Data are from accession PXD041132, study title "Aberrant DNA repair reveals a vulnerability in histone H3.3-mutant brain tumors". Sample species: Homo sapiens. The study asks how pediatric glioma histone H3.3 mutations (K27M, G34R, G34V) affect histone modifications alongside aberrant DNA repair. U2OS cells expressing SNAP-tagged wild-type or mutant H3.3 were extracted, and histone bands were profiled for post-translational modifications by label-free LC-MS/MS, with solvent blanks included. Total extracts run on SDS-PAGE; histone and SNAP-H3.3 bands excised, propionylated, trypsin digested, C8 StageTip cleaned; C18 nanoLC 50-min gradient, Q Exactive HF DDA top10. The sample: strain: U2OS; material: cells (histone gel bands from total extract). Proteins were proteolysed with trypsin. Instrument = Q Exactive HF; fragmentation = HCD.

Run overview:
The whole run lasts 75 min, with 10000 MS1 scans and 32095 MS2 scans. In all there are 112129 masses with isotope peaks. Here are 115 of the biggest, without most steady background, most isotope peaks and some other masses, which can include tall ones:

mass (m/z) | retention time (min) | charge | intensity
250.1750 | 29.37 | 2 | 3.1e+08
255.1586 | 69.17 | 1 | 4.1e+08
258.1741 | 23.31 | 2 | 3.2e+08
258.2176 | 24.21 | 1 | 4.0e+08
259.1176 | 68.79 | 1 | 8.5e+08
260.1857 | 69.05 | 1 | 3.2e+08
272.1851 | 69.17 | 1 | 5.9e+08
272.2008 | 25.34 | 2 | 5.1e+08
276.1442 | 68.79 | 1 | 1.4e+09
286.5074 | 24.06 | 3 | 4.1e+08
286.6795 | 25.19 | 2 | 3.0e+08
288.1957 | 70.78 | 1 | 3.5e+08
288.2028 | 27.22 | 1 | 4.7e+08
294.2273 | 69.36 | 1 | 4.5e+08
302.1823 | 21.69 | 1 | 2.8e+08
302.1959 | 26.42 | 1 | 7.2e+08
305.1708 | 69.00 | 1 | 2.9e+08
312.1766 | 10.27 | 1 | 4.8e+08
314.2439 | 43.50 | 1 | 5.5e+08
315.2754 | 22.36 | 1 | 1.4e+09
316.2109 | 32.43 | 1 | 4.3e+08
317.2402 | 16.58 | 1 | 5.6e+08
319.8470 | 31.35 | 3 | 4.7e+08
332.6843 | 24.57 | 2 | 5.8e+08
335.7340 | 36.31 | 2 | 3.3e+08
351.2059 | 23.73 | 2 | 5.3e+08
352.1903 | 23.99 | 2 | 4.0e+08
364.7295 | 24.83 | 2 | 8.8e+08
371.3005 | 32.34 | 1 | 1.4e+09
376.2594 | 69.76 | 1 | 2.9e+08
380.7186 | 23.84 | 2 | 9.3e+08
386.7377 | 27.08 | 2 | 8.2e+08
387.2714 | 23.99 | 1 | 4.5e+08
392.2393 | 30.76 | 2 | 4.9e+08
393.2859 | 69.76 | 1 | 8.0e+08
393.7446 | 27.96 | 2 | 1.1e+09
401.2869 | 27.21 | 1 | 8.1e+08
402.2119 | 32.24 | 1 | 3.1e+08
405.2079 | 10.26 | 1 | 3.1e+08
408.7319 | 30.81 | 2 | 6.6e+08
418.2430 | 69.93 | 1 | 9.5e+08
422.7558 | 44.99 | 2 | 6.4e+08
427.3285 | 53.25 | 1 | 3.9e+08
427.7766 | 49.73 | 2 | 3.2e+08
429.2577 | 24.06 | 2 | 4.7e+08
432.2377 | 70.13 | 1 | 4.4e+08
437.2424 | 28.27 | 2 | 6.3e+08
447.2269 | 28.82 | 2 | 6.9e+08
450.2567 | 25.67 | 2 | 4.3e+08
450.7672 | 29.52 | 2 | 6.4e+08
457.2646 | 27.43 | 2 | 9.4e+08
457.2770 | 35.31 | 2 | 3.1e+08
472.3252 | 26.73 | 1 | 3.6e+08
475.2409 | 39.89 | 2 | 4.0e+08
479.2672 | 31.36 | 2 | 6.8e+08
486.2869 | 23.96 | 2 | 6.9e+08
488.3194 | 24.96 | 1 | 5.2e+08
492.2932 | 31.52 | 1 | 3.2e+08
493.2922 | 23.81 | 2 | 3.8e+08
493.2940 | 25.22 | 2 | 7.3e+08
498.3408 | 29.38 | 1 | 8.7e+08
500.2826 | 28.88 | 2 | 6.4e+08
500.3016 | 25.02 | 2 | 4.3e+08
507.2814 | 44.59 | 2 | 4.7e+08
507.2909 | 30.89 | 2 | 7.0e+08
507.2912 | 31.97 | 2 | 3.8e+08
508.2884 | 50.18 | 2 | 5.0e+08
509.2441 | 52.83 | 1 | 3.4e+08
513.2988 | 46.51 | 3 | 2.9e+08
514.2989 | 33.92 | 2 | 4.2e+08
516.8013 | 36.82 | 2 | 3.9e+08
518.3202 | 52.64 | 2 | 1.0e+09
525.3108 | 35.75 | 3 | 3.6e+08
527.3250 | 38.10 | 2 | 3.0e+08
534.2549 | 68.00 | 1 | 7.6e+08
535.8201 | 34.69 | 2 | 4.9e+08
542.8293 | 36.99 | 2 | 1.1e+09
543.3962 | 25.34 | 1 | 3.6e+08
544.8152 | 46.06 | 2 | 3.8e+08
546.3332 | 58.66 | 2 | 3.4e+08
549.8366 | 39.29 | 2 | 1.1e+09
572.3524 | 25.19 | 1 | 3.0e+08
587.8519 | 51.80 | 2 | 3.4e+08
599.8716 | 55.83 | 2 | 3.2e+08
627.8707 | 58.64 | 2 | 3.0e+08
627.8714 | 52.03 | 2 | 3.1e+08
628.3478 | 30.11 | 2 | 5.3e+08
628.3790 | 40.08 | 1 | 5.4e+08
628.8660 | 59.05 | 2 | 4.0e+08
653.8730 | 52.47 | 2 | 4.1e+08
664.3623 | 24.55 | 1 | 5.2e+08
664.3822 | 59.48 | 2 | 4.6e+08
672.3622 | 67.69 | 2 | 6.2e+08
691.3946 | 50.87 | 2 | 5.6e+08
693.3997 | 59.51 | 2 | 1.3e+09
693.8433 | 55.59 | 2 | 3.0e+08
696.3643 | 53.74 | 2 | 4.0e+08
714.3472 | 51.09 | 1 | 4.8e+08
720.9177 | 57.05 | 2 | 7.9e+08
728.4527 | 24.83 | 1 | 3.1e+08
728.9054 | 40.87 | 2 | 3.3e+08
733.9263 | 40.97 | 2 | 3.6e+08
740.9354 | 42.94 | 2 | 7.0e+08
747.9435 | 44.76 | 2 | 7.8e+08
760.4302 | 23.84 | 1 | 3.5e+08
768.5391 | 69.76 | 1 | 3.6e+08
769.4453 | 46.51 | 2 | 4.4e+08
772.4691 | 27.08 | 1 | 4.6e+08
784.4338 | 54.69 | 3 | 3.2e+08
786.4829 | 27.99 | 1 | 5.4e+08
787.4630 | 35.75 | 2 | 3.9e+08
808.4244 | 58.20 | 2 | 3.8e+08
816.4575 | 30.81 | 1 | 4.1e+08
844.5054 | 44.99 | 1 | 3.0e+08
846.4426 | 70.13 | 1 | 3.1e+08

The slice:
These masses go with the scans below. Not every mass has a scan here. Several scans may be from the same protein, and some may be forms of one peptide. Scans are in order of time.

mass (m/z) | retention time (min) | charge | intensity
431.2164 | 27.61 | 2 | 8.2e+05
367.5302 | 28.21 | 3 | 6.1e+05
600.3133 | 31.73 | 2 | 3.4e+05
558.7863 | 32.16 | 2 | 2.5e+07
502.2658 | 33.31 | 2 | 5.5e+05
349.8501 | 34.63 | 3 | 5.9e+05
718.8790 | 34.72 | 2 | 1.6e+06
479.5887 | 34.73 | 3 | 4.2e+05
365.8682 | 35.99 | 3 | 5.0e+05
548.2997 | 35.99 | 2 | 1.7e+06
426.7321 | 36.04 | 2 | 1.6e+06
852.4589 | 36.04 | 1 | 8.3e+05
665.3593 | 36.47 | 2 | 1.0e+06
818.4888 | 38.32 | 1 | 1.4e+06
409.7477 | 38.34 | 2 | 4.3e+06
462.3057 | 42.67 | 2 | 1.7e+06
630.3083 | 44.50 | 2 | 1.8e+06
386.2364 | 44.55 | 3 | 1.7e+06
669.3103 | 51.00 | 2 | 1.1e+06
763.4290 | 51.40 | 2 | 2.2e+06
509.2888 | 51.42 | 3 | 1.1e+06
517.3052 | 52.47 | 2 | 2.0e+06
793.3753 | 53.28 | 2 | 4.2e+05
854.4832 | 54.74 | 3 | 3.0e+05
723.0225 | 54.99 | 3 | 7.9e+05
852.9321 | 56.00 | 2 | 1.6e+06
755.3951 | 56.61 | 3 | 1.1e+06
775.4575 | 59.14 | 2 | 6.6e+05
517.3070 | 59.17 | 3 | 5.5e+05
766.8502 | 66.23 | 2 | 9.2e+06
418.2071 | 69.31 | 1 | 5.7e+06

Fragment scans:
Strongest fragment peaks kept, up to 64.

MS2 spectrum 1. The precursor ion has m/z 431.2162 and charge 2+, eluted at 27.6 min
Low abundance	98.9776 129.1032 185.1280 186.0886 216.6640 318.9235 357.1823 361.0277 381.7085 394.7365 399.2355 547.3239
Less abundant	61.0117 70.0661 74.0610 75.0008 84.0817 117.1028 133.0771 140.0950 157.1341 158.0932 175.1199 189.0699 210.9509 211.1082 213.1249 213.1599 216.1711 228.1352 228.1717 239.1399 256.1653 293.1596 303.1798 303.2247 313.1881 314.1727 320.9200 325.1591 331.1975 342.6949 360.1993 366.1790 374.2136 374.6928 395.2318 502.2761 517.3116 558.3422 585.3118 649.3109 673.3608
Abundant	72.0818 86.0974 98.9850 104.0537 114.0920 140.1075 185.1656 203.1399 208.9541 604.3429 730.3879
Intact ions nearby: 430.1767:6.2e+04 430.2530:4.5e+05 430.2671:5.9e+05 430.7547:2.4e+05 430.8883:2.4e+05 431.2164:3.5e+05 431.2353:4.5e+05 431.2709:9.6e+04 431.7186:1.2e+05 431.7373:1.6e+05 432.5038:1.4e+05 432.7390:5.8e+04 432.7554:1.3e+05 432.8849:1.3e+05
Rank 1: MGDK(prop)AQR, 75%
Fragment ions:
Imm-M: 104.0537
y1-NH3+: 158.0932
y1+: 175.1199
b2+: 189.0699
y2+: 303.1798
y6-NH3++: 357.1823
y3+: 374.2136
y4+: 558.3422
y5+: 673.3608
y6+: 730.3879

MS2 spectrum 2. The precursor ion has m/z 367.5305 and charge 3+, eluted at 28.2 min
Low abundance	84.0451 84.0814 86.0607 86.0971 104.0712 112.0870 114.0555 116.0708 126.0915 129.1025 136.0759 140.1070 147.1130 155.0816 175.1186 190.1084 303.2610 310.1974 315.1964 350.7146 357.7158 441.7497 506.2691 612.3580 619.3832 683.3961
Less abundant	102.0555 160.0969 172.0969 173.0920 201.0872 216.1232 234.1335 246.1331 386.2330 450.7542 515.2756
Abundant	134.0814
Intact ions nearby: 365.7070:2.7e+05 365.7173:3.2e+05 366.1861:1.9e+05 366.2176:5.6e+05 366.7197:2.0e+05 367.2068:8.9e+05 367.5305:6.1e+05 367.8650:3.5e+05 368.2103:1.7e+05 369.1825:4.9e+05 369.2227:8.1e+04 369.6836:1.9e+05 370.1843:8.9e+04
Rank 1: AEEAAGQLRR, 99%
Fragment ions:
Imm-E-H2O: 84.0451
Imm-L/I: 86.0971
Imm-E: 102.0555
Imm-R-NH3: 112.0870
a2+: 173.0920
y1+: 175.1186
b2+: 201.0872
y5++: 315.1964
y6++: 350.7146
y7++: 386.2330
y8-H2O++: 441.7497
y8++: 450.7542
y9-H2O++: 506.2691
y9++: 515.2756
y5-NH3+: 612.3580
y6-NH3+: 683.3961

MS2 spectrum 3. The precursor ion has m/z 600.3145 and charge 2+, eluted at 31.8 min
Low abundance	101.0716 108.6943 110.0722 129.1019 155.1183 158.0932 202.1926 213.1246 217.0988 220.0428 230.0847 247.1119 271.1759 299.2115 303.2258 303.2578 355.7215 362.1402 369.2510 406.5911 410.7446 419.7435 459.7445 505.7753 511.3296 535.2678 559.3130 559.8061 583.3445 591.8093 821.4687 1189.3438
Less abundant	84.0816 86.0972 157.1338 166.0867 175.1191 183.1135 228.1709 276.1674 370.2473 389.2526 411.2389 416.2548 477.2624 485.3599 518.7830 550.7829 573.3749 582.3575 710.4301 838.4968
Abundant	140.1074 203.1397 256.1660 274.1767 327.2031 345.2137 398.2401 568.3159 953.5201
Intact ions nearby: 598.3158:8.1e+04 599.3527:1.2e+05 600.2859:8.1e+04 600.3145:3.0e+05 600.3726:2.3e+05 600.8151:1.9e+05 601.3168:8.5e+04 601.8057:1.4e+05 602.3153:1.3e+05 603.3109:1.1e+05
Rank 1: VM(ox)DQHK(prop)LTR, 90%
Fragment ions:
Imm-L/I: 86.0972
Imm-Q: 101.0716
Imm-H: 110.0722
y1-NH3+: 158.0932
y1+: 175.1191
b2-CH4SO+: 183.1135
b2+: 247.1119
y2+: 276.1674
y5++: 355.7215
b3+: 362.1402
y3+: 389.2526
y6-H2O++: 410.7446
y6-NH3++: 411.2389
y6++: 419.7435
y7++: 477.2624
y8-CH4SO++: 518.7830
y8++: 550.7829
parent-CH4SO++: 568.3159
y4+: 573.3749
parent-NH3++: 591.8093
y5+: 710.4301
y6-NH3+: 821.4687
y6+: 838.4968
y7+: 953.5201

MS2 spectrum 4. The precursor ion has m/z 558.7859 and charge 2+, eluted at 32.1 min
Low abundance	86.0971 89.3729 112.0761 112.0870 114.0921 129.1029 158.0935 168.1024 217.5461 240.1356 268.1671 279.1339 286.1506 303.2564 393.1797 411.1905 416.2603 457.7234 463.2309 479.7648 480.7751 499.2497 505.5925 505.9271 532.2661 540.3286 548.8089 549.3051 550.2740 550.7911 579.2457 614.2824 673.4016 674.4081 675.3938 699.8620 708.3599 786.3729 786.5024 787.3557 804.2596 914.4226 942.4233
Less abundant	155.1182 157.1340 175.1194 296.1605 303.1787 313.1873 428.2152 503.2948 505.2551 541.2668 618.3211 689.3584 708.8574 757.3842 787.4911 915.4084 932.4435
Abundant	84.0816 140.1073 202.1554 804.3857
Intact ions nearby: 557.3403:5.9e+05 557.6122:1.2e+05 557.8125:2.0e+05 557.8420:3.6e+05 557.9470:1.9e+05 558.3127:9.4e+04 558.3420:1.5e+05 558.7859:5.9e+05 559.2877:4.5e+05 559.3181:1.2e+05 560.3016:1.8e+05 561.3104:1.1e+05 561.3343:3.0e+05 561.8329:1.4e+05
Rank 1: K(prop)QDADSLQR, 85%
Fragment ions:
Imm-L/I: 86.0971
Imm-R-NH3: 112.0870
a1+: 157.1340
y1-NH3+: 158.0935
y1+: 175.1194
y2-NH3+: 286.1506
b2-NH3+: 296.1605
y2+: 303.1787
b2+: 313.1873
b3-NH3+: 411.1905
y3+: 416.2603
b3+: 428.2152
y8-H2O++: 457.7234
b4+: 499.2497
y4+: 503.2948
parent-NH3++: 550.2740
b5+: 614.2824
y5+: 618.3211
y6+: 689.3584
y7-H2O+: 786.3729
y7-NH3+: 787.3557
y7+: 804.3857
y8+: 932.4435

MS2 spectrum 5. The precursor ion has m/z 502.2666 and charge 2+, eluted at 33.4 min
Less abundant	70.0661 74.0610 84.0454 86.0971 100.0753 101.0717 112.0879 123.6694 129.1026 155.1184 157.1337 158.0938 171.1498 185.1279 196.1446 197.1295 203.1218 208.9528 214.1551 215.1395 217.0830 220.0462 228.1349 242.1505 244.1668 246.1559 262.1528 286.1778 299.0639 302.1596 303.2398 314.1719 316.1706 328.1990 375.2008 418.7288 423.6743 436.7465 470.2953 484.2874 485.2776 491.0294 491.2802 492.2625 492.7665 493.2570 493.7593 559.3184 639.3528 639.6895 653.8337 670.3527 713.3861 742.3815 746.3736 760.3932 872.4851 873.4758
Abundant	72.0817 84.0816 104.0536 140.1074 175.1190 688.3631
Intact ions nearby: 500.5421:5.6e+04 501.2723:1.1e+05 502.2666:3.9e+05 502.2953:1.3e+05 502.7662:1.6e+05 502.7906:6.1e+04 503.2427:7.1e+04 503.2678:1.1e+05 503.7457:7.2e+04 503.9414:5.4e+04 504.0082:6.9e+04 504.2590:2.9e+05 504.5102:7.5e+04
Rank 1: MK(prop)EK(prop)EAR, 90%
Fragment ions:
Imm-E-H2O: 84.0454
Imm-M: 104.0536
Imm-R-NH3: 112.0879
y1-NH3+: 158.0938
y1+: 175.1190
y2+: 246.1559
b2+: 316.1706
y3+: 375.2008
y6++: 436.7465
parent-H2O++: 493.2570
y4+: 559.3184
y5-H2O+: 670.3527
y5+: 688.3631
y6+: 872.4851

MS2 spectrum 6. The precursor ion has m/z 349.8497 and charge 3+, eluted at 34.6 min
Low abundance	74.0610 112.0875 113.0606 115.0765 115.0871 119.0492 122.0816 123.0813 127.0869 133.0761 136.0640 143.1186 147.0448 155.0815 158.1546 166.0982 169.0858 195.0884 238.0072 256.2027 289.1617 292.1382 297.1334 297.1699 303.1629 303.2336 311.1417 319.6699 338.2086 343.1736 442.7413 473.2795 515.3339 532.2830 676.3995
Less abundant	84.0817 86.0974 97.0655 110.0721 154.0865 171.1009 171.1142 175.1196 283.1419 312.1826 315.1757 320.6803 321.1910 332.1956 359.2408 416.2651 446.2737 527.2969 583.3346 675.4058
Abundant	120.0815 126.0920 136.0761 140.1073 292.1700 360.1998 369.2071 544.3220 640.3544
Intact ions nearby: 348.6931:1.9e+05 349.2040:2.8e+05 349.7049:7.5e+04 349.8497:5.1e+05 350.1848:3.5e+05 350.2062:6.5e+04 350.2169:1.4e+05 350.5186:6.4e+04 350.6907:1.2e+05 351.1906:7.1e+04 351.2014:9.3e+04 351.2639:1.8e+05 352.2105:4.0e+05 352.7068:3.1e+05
Rank 1: YFPGHSK(prop)R, 90%
Fragment ions:
Imm-H: 110.0721
Imm-R-NH3: 112.0875
Imm-F: 120.0815
int(PG-CO): 127.0869
Imm-Y: 136.0761
int(PG): 155.0815
y1+: 175.1196
int(GH): 195.0884
a2+: 283.1419
y4++: 292.1700
b2+: 311.1417
y5++: 320.6803
y2+: 359.2408
y6-H2O++: 360.1998
y6++: 369.2071
y7++: 442.7413
y3+: 446.2737
y4+: 583.3346
y5+: 640.3544

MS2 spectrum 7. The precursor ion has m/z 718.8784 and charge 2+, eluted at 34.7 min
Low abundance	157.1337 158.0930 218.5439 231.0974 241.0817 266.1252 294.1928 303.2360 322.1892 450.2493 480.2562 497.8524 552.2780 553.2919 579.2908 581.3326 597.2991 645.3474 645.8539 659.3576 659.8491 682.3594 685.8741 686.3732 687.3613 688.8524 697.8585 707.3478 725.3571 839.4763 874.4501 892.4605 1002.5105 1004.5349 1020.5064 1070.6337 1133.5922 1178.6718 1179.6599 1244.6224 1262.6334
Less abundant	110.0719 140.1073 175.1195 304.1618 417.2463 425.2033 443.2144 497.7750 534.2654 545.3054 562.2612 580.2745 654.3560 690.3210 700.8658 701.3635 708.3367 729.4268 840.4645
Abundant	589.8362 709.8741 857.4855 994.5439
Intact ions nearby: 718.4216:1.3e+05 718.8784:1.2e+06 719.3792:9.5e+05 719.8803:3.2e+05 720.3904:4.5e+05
Rank 1: EEK(prop)HQK(prop)QLER, 90%
Fragment ions:
Imm-H: 110.0719
y1-NH3+: 158.0930
y1+: 175.1195
a2+: 231.0974
b2-H2O+: 241.0817
int(HQ): 266.1252
int(K(prop)H-CO): 294.1928
y2+: 304.1618
int(K(prop)H): 322.1892
y3+: 417.2463
b3-H2O+: 425.2033
b3+: 443.2144
int(K(prop)HQ): 450.2493
y7++: 497.7750
y4+: 545.3054
a4+: 552.2780
b4-H2O+: 562.2612
int(EK(prop)HQ): 579.2908
b4+: 580.2745
y8++: 589.8362
y9-H2O++: 645.3474
y9-H2O++ 13C: 645.8539
y9++: 654.3560
b5-H2O+: 690.3210
b5+: 708.3367
parent-H2O++: 709.8741
y5+: 729.4268
y6-H2O+: 839.4763
y6-NH3+: 840.4645
y6+: 857.4855
b6-H2O+: 874.4501
b6+: 892.4605
y7+: 994.5439
b7-H2O+: 1002.5105
b7+: 1020.5064
b8+: 1133.5922
y8+: 1178.6718
b9-H2O+: 1244.6224
b9+: 1262.6334

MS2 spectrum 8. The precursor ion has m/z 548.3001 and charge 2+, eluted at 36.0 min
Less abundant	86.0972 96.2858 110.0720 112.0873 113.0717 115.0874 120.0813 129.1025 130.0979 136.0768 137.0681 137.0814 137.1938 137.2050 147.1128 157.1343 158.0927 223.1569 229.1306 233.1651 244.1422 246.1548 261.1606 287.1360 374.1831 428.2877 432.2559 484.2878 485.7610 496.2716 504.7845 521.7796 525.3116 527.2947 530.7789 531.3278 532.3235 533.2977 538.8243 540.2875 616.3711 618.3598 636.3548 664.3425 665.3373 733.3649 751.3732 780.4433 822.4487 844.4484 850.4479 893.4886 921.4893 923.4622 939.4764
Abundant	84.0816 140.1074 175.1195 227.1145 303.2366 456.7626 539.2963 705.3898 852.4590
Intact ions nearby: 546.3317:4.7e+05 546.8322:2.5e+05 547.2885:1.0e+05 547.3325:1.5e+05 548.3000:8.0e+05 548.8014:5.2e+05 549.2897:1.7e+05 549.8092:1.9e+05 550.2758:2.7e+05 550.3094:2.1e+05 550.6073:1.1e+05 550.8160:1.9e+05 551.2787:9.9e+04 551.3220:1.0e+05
Rank 1: SRFSSVSVAR, 99%
Fragment ions:
Imm-R-NH3: 112.0873
Imm-F: 120.0813
y1-NH3+: 158.0927
y1+: 175.1195
b2-NH3+: 227.1145
y2-NH3+: 229.1306
b2+: 244.1422
y2+: 246.1548
b3-NH3+: 374.1831
y4+: 432.2559
y9-NH3++: 496.2716
y9++: 504.7845
y5+: 531.3278
parent-H2O++: 539.2963
y6+: 618.3598
b6+: 664.3425
y7+: 705.3898
b7-H2O+: 733.3649
b7+: 751.3732
a8+: 822.4487
b8+: 850.4479
y8+: 852.4590
a9+: 893.4886
b9+: 921.4893

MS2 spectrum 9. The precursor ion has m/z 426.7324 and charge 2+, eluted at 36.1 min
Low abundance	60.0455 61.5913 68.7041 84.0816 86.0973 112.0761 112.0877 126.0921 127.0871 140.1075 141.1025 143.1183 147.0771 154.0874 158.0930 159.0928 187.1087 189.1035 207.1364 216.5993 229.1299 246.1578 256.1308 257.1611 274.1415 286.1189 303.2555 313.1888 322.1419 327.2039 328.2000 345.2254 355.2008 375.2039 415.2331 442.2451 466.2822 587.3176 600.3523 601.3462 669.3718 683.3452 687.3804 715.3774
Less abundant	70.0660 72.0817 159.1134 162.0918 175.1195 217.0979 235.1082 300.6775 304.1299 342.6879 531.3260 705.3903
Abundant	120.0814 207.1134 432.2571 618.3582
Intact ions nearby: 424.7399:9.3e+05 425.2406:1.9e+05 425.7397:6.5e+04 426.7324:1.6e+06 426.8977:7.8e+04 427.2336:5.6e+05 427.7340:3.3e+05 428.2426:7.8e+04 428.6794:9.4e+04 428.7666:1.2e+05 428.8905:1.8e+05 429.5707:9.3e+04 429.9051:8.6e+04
Compared with scan 8, this peptide measures about 243.14 Da lighter. Shared peaks include that scan's y1+, y2+, y4+, y5+, y6+ and y7+.
Rank 1: FSSVSVAR, 99%
Fragment ions:
Imm-S: 60.0455
Imm-V: 72.0817
Imm-R-NH3: 112.0877
Imm-F: 120.0814
y1-NH3+: 158.0930
int(SV-CO): 159.1134
y1+: 175.1195
int(SV): 187.1087
a2+: 207.1134
b2-H2O+: 217.0979
y2-NH3+: 229.1299
b2+: 235.1082
y2+: 246.1578
int(SSV-H2O): 256.1308
y5-H2O++: 257.1611
int(SSV): 274.1415
y6-H2O++: 300.6775
b3-H2O+: 304.1299
b3+: 322.1419
y3-NH3+: 328.2000
y3+: 345.2254
y4-NH3+: 415.2331
y4+: 432.2571
y5+: 531.3260
y6-H2O+: 600.3523
y6+: 618.3582
y7-H2O+: 687.3804
y7+: 705.3903

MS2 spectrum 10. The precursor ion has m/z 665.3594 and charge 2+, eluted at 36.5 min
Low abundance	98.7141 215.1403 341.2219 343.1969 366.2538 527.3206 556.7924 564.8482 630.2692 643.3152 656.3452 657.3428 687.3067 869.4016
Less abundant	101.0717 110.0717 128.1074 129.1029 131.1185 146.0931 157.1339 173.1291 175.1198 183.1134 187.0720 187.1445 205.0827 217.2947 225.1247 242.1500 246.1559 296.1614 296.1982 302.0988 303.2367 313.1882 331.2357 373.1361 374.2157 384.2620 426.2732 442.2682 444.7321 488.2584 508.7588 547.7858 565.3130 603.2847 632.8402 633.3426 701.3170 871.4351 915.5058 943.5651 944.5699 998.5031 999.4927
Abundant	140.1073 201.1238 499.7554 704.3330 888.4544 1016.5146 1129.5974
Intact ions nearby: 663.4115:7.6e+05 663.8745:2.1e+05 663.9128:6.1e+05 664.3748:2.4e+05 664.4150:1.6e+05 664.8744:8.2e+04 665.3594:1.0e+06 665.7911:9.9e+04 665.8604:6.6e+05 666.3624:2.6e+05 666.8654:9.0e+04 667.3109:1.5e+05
Rank 1: VTIQK(prop)TDNQAR, 90%
Fragment ions:
Imm-Q: 101.0717
a2+: 173.1291
y1+: 175.1198
b2-H2O+: 183.1134
int(TI-CO): 187.1445
b2+: 201.1238
int(TI): 215.1403
int(IQ): 242.1500
y2+: 246.1559
b3-H2O+: 296.1982
int(QK(prop)): 313.1882
int(TIQ): 343.1969
y3+: 374.2157
int(IQK(prop)): 426.2732
b4+: 442.2682
y7++: 444.7321
y4+: 488.2584
y8-H2O++: 499.7554
y8++: 508.7588
int(TIQK(prop)): 527.3206
y9-NH3++: 556.7924
y5+: 603.2847
y6-NH3+: 687.3067
y6+: 704.3330
y7-NH3+: 871.4351
y7+: 888.4544
y8-H2O+: 998.5031
y8-NH3+: 999.4927
y8+: 1016.5146
y9+: 1129.5974

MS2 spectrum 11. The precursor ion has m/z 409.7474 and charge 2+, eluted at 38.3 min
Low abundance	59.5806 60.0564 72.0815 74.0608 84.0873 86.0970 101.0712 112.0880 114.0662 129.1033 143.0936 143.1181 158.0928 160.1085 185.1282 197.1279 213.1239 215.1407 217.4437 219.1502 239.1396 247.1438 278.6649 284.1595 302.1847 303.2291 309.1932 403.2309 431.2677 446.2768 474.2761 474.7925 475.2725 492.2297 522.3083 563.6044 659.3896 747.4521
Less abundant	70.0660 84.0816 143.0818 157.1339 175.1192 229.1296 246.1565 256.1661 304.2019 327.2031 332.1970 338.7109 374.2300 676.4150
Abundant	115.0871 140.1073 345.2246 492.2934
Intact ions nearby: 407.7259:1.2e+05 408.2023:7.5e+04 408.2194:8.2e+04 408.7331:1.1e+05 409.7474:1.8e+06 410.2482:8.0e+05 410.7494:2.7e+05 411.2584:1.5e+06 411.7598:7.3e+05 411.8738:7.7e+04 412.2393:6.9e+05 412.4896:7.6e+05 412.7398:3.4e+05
Rank 1: AAK(prop)FVAR, 90%
Fragment ions:
Imm-V: 72.0815
Imm-R-NH3: 112.0880
a2+: 115.0871
b2+: 143.0818
y1-NH3+: 158.0928
y1+: 175.1192
int(FV-CO): 219.1502
y2-NH3+: 229.1296
y2+: 246.1565
int(FV): 247.1438
int(AK(prop)): 256.1661
int(K(prop)F-CO): 304.2019
b3-H2O+: 309.1932
b3+: 327.2031
int(K(prop)F): 332.1970
y5++: 338.7109
y3+: 345.2246
y6++: 374.2300
int(K(prop)FV): 431.2677
a4+: 446.2768
b4+: 474.2761
y4+: 492.2934
y5-NH3+: 659.3896
y5+: 676.4150
y6+: 747.4521

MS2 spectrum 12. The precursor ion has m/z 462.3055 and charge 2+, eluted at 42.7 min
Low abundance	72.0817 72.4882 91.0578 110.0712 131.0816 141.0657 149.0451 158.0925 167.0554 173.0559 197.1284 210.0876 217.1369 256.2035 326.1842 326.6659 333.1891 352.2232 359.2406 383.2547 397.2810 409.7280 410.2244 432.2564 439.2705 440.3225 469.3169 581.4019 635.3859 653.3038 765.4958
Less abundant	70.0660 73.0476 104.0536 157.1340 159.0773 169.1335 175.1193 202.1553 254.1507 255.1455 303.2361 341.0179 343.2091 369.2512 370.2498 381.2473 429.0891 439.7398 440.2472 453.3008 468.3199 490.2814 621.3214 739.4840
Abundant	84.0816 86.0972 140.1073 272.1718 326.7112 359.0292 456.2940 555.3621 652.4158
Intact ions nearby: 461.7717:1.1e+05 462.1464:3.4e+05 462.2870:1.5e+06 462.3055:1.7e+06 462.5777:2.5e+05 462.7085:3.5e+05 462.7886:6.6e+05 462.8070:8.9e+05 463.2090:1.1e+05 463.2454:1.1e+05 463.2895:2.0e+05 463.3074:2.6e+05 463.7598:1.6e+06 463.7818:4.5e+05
Rank 1: K(prop)K(prop)VLAPR, 85%
Fragment ions:
Imm-P: 70.0660
Imm-V: 72.0817
Imm-L/I: 86.0972
a1+: 157.1340
y1-NH3+: 158.0925
y1+: 175.1193
y2-NH3+: 255.1455
y2+: 272.1718
y3-NH3+: 326.1842
y3+: 343.2091
b2-NH3+: 352.2232
b2+: 369.2512
y6++: 370.2498
int(VLAP): 381.2473
int(K(prop)VL): 397.2810
y4-NH3+: 439.2705
a3+: 440.3225
parent-H2O++: 453.3008
y4+: 456.2940
b3+: 468.3199
y5+: 555.3621
b4+: 581.4019
y6+: 739.4840

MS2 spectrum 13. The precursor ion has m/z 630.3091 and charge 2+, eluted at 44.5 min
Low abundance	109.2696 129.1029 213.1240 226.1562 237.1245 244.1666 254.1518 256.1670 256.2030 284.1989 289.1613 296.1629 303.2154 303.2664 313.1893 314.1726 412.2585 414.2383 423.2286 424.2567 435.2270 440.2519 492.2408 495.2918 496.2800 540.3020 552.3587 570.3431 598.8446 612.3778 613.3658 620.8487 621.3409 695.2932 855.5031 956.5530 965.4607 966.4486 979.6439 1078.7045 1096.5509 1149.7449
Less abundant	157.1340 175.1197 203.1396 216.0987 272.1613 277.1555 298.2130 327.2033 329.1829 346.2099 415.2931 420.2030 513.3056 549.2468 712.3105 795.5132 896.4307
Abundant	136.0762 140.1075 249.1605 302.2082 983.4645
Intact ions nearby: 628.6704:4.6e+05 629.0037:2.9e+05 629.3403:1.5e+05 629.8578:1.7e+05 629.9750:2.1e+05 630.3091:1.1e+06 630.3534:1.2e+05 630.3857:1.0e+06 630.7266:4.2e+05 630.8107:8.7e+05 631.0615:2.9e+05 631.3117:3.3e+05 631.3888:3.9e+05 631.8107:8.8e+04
Rank 1: YISK(prop)YEMNR, 90%
Fragment ions:
Imm-Y: 136.0762
y1+: 175.1197
a2+: 249.1605
b2+: 277.1555
y2+: 289.1613
y3+: 420.2030
int(SK(prop)Y): 435.2270
y7++: 492.2408
y4+: 549.2468
y5+: 712.3105
y6+: 896.4307
y7-H2O+: 965.4607
y7+: 983.4645
y8+: 1096.5509

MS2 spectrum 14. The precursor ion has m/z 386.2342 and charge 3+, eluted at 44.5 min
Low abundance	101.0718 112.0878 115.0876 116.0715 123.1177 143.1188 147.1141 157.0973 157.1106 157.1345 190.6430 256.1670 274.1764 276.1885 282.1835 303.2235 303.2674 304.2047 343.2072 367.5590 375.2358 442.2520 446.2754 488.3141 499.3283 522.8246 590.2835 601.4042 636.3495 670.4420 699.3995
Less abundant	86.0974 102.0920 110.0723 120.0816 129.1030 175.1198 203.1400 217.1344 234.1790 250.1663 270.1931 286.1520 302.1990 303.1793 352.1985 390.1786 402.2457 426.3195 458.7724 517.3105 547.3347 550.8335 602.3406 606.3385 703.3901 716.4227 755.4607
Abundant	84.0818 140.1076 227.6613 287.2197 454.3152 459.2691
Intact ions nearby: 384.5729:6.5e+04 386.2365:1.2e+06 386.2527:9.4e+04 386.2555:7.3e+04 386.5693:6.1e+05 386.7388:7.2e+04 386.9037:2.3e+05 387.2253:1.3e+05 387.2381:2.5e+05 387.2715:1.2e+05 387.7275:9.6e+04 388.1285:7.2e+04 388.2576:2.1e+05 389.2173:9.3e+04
Rank 1: RLK(prop)PFGVQR, 90%
Fragment ions:
Imm-L/I: 86.0974
Imm-Q: 101.0718
Imm-R-NH3: 112.0878
Imm-F: 120.0816
int(GV-CO): 129.1030
int(GV): 157.0973
y1-H2O+: 157.1106
y1+: 175.1198
b3++: 227.6613
b2+: 270.1931
b4++: 276.1885
int(K(prop)P): 282.1835
y2-NH3+: 286.1520
y2+: 303.1793
y6++: 352.1985
y3+: 402.2457
a3+: 426.3195
b3+: 454.3152
y4+: 459.2691
y5+: 606.3385
y6+: 703.3901
b6+: 755.4607

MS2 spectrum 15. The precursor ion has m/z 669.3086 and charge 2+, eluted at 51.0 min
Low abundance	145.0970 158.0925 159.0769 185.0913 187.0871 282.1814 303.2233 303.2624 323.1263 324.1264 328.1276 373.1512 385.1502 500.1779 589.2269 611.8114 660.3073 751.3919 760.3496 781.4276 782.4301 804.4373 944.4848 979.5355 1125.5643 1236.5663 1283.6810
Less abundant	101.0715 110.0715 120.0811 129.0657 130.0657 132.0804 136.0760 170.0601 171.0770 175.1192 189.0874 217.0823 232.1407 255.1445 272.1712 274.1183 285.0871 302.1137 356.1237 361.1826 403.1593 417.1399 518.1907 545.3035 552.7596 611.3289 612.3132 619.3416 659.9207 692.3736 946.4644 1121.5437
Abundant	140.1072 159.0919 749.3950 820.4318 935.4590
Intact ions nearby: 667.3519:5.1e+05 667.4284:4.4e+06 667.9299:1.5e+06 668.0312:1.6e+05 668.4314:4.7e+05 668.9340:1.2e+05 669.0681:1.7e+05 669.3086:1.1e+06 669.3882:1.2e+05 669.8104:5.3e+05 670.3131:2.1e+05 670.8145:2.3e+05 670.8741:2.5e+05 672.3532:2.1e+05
Rank 1: TDWDAGFK(prop)EGR, 90%
Fragment ions:
int(AG-CO): 101.0715
Imm-F: 120.0811
int(AG): 129.0657
y1-NH3+: 158.0925
Imm-W: 159.0919
y1+: 175.1192
a2+: 189.0874
b2+: 217.0823
y2+: 232.1407
int(DW-CO): 274.1183
int(DW): 302.1137
y3+: 361.1826
int(WDA): 373.1512
b3-H2O+: 385.1502
b3+: 403.1593
int(DWD): 417.1399
b4-H2O+: 500.1779
b4+: 518.1907
y4+: 545.3035
y9-NH3++: 552.7596
b5+: 589.2269
parent-H2O++: 660.3073
y5+: 692.3736
y6+: 749.3950
y7+: 820.4318
y8+: 935.4590
y9+: 1121.5437
y10+: 1236.5663

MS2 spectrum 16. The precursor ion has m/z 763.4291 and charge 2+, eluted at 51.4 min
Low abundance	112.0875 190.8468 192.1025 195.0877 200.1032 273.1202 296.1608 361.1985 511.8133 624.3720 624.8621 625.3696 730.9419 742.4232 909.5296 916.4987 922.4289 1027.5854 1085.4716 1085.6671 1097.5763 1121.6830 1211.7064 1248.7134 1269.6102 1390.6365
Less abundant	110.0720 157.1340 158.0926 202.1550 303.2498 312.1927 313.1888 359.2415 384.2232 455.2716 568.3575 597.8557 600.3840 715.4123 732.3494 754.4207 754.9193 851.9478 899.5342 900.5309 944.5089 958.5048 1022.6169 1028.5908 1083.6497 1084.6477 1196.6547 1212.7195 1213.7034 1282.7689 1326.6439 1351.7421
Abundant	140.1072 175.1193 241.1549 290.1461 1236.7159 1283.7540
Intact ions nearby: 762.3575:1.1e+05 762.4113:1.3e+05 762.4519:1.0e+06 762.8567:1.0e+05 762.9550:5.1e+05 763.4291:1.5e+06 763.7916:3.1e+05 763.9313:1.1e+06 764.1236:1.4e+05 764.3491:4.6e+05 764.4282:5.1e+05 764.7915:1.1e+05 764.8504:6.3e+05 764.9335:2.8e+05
Rank 1: K(prop)QVRPMLLVDDR, 90%
Fragment ions:
Imm-R-NH3: 112.0875
a1+: 157.1340
y1-NH3+: 158.0926
y1+: 175.1193
y2-NH3+: 273.1202
y2+: 290.1461
b2-NH3+: 296.1608
b2+: 313.1888
b7++: 455.2716
b8++: 511.8133
b4+: 568.3575
parent-H2O++: 754.4207
parent-NH3++: 754.9193
b7+: 909.5296
y8+: 958.5048
b8+: 1022.6169
y9-NH3+: 1097.5763
b9+: 1121.6830
y10-NH3+: 1196.6547
b10+: 1236.7159
b11+: 1351.7421

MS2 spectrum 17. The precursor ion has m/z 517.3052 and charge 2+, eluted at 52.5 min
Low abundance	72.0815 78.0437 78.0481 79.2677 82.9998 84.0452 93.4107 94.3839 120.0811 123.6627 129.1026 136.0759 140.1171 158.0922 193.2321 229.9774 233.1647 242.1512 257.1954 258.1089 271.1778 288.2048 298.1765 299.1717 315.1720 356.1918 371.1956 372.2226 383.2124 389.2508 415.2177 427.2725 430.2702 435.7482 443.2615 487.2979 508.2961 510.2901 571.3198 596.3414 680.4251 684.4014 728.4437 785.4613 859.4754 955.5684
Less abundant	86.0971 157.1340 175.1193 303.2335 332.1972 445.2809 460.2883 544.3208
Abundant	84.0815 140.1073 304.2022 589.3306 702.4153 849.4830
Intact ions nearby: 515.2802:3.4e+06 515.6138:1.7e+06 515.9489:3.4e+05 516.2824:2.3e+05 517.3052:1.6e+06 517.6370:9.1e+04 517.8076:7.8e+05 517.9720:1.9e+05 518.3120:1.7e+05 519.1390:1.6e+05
Rank 1: K(prop)FLEATLR, 80%; (prop)-KFLEATLR, 5%
Fragment ions (top candidate):
Imm-E-H2O: 84.0452
Imm-L/I: 86.0971
Imm-F: 120.0811
a1+: 157.1340
y1-NH3+: 158.0922
y1+: 175.1193
y2-NH3+: 271.1778
y2+: 288.2048
a2+: 304.2022
b2-NH3+: 315.1720
b2+: 332.1972
y3-NH3+: 372.2226
y3+: 389.2508
int(LEAT): 415.2177
b3-H2O+: 427.2725
y4-NH3+: 443.2615
b3+: 445.2809
y4+: 460.2883
parent-H2O++: 508.2961
y5-H2O+: 571.3198
y5+: 589.3306
y6-H2O+: 684.4014
y6+: 702.4153
y7+: 849.4830

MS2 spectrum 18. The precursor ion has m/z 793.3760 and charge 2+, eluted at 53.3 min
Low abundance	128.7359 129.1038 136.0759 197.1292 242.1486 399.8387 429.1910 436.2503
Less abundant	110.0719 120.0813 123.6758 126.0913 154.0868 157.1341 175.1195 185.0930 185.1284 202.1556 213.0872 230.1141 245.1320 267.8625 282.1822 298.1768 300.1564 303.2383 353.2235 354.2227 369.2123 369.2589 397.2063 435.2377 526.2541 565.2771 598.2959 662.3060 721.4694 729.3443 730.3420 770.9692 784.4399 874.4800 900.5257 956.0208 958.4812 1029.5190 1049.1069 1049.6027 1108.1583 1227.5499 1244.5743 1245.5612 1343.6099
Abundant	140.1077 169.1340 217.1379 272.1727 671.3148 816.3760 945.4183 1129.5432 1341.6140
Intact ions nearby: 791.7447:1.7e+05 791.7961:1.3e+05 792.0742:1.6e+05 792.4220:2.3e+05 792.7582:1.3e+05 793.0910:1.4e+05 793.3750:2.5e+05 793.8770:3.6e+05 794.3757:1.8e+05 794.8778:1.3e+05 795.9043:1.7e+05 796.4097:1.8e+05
Rank 1: LMPDK(prop)ESMYYPR, 90%
Fragment ions:
Imm-Y: 136.0759
y1+: 175.1195
int(PD-CO): 185.0930
int(PD): 213.0872
a2+: 217.1379
b2+: 245.1320
y2+: 272.1727
int(DK(prop)): 300.1564
y3+: 435.2377
int(PDK(prop)E): 526.2541
y8++: 565.2771
y4+: 598.2959
y10-H2O++: 662.3060
y10++: 671.3148
y5+: 729.3443
y6+: 816.3760
y7+: 945.4183
y8+: 1129.5432
y9-NH3+: 1227.5499
y9+: 1244.5743
y10+: 1341.6140

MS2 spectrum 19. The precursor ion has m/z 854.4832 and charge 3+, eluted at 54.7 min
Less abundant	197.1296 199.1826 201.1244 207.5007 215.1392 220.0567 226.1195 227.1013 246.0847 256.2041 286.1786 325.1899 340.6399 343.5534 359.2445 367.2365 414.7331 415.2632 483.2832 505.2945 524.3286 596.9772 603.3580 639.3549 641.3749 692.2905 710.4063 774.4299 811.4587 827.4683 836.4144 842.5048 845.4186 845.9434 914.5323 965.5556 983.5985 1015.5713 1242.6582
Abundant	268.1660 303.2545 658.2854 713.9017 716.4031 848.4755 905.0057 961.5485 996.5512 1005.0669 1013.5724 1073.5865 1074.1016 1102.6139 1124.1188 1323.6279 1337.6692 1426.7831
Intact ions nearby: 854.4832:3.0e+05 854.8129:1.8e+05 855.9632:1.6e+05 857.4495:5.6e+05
Rank 1: ISLTHSLTRVPINDGNGEAILK(prop)R isolated at M+1, 90%
Fragment ions:
b2+: 201.1244
int(PIN): 325.1899
y2+: 359.2445
b4+: 415.2632
b9++: 505.2945
b11++: 603.3580
b6+: 639.3549
b14++: 774.4299
y7+: 842.5048
parent-NH3+++: 848.4755
y16++: 905.0057
y17++: 961.5485
y9-NH3+: 996.5512
y18++: 1005.0669
y9+: 1013.5724
y19++: 1073.5865
y20++: 1124.1188
y11+: 1242.6582

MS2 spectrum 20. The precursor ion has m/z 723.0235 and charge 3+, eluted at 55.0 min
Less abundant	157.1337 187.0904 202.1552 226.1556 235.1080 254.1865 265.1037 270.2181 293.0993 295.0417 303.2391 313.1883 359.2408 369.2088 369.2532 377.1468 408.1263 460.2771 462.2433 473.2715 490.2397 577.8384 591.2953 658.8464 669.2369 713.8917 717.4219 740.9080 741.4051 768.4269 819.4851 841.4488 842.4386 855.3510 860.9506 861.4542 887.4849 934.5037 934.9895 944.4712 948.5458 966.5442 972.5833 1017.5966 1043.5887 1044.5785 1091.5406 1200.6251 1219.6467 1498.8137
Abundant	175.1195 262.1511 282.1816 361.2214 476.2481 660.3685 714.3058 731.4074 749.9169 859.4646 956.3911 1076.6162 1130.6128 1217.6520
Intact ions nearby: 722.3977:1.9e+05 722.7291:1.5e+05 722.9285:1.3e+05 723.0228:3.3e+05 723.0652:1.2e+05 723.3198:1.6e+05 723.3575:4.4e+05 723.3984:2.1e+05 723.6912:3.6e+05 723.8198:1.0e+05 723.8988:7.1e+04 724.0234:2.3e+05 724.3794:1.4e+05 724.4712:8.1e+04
Rank 1: no confident match

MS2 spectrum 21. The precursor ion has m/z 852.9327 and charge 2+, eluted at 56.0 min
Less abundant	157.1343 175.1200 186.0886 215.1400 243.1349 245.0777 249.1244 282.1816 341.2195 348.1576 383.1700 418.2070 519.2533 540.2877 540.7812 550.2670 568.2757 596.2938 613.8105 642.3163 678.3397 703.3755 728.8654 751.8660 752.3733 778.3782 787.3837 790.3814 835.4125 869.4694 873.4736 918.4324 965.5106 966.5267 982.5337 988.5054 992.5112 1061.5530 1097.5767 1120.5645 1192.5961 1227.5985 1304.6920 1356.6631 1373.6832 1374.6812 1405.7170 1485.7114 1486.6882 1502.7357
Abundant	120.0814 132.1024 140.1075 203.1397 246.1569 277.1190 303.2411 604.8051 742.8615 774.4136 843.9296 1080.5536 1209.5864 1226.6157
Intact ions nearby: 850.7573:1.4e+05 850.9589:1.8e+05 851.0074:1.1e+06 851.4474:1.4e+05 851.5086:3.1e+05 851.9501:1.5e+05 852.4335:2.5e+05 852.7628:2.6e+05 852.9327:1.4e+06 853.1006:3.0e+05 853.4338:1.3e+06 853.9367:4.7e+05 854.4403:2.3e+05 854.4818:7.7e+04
Rank 1: QGNTK(prop)QRIDEFEAL, 90%
Fragment ions:
Imm-F: 120.0814
y1+: 132.1024
b2+: 186.0886
y2+: 203.1397
int(DE): 245.0777
int(EF-CO): 249.1244
int(EF): 277.1190
int(FEA): 348.1576
b4-H2O+: 383.1700
b9-H2O++: 540.2877
b9-NH3++: 540.7812
b5-NH3+: 568.2757
b10-H2O++: 604.8051
b10++: 613.8105
b11-H2O++: 678.3397
y11++: 703.3755
b12-H2O++: 742.8615
b12++: 751.8660
b12++ 13C: 752.3733
b13-H2O++: 778.3782
b13++: 787.3837
parent-H2O++: 843.9296
b7+: 869.4694
b8-NH3+: 965.5106
b8+: 982.5337
y8+: 992.5112
b9-NH3+: 1080.5536
b9+: 1097.5767
y9+: 1120.5645
b10-NH3+: 1209.5864
b10+: 1226.6157
y10+: 1304.6920
b11-NH3+: 1356.6631
b11+: 1373.6832
b11+ 13C: 1374.6812
y11+: 1405.7170
b12-NH3+: 1485.7114
b12+: 1502.7357

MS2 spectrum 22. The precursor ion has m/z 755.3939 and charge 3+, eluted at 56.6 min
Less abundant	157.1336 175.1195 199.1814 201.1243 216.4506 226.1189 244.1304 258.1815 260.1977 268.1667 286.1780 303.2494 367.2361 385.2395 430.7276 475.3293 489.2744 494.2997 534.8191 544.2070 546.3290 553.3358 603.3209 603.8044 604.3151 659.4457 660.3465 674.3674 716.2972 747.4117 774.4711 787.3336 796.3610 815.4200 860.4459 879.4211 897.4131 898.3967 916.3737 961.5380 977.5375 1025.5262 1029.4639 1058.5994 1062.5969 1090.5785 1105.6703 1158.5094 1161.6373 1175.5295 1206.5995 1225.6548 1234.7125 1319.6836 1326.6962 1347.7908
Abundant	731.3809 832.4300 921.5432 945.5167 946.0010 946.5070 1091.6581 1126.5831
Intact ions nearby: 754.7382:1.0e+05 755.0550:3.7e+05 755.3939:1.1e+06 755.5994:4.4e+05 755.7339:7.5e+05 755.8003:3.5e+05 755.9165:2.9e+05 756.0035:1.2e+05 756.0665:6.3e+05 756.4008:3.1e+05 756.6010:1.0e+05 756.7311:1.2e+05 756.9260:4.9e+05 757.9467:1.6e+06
Rank 1: GGDPGLMHGK(prop)TVLITGANSGLGR, 35%
Fragment ions:
y1+: 175.1195
int(PGL): 268.1667
y5+: 489.2744
y6+: 603.3209
b12++: 603.8044
b13++: 660.3465
y7+: 674.3674
y8+: 731.3809
y9+: 832.4300
y10+: 945.5167
y11+: 1058.5994
b12+: 1206.5995
b13+: 1319.6836

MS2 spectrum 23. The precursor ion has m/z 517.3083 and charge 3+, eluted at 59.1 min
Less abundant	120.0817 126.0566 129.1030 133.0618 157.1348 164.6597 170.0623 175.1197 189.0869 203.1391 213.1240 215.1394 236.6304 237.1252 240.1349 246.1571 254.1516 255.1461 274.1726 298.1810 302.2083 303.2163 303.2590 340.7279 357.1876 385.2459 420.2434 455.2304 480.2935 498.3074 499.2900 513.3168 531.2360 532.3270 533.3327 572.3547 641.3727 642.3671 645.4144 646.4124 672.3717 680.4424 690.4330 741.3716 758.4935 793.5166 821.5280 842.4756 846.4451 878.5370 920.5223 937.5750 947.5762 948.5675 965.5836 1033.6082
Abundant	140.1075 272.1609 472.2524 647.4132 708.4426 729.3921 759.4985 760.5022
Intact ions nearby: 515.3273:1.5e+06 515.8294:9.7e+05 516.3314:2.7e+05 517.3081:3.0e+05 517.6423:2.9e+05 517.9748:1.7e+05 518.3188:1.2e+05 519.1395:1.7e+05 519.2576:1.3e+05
Rank 1: ELRVPLIGSLPEAR, 99%
Fragment ions:
y1+: 175.1197
a2+: 215.1394
y4++: 236.6304
y2+: 246.1571
b5++: 298.1810
y3-H2O+: 357.1876
y4-NH3+: 455.2304
y4+: 472.2524
b4-H2O+: 480.2935
b4+: 498.3074
y6+: 672.3717
b6-H2O+: 690.4330
b6+: 708.4426
y7+: 729.3921
b7+: 821.5280
y8+: 842.4756
b9-H2O+: 947.5762
b9+: 965.5836

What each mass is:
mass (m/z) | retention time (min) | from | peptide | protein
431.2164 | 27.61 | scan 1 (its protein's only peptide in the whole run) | MGDK(prop)AQR (uncertain) | SNRNP200, if the peptide is right (rests on one peptide)
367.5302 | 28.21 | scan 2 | AEEAAGQLRR | RDH14
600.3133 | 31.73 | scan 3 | VM(ox)DQHK(prop)LTR | EZR
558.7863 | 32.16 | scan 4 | K(prop)QDADSLQR | FDPS
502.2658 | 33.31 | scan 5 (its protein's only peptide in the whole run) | MK(prop)EK(prop)EAR | MARK4 (or a close relative) (rests on one peptide)
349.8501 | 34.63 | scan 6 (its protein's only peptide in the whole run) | YFPGHSK(prop)R | WDR82 (rests on one peptide)
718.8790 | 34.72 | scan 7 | EEK(prop)HQK(prop)QLER | EZR (or a close relative)
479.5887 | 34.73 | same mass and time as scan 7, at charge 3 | EEK(prop)HQK(prop)QLER | EZR (or a close relative)
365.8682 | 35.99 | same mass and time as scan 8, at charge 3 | SRFSSVSVAR | KRT75 (or a close relative), a contaminant
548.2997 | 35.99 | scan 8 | SRFSSVSVAR | KRT75 (or a close relative), a contaminant
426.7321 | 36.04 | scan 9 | FSSVSVAR | KRT75 (or a close relative), a contaminant
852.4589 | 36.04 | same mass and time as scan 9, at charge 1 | FSSVSVAR | KRT75 (or a close relative), a contaminant
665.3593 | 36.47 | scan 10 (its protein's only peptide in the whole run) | VTIQK(prop)TDNQAR | HSD17B7 (rests on one peptide)
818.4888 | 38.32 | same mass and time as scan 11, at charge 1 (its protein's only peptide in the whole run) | AAK(prop)FVAR | COPB2 (rests on one peptide)
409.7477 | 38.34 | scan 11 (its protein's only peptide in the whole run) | AAK(prop)FVAR | COPB2 (rests on one peptide)
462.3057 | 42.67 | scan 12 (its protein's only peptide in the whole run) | K(prop)K(prop)VLAPR | ALKBH2 (rests on one peptide)
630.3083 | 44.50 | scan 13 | YISK(prop)YEMNR | C3 of Bos taurus, a contaminant
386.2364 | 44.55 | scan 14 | RLK(prop)PFGVQR | GRHPR
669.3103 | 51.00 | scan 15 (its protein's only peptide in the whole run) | TDWDAGFK(prop)EGR | NCBP2 (rests on one peptide)
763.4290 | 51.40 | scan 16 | K(prop)QVRPMLLVDDR | HDHD2
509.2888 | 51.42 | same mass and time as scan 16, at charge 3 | K(prop)QVRPMLLVDDR | HDHD2
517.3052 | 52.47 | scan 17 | K(prop)FLEATLR (site uncertain) | QPCTL
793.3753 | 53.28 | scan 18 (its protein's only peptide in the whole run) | LMPDK(prop)ESMYYPR | GDAP1 (rests on one peptide)
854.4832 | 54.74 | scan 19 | ISLTHSLTRVPINDGNGEAILK(prop)R isolated at M+1 | C3 of Bos taurus, a contaminant
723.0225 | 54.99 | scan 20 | no label | -
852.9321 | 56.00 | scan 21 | QGNTK(prop)QRIDEFEAL | EZR
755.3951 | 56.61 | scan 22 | GGDPGLMHGK(prop)TVLITGANSGLGR (only a guess) | RDH14, if the peptide is right
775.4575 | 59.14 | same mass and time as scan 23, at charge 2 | ELRVPLIGSLPEAR | QPCTL
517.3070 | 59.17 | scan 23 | ELRVPLIGSLPEAR | QPCTL
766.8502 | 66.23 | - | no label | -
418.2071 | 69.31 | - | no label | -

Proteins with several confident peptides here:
- Scans 3, 7 and 21: 3 peptides of Ezrin (EZR, P15311). These scans cover residues 157-165, 311-320 and 573-586 of its 586 residues. 1 of the peptides could also come from a close relative.
- Scans 8 and 9: 2 peptides of Keratin, type II cytoskeletal 75 (KRT75, O95678), a common contaminant. These scans cover residues 30-39 of its 551 residues.
- Scans 13 and 19: 2 peptides of Complement C3 (C3, Q2UVX4, Bos taurus), a common contaminant. These scans cover residues 281-303 and 1427-1435 of its 1661 residues.
- Scans 17 and 23: 2 peptides of Glutaminyl-peptide cyclotransferase-like protein (QPCTL, Q9NXS2). These scans cover residues 67-80 and 117-124 of its 382 residues.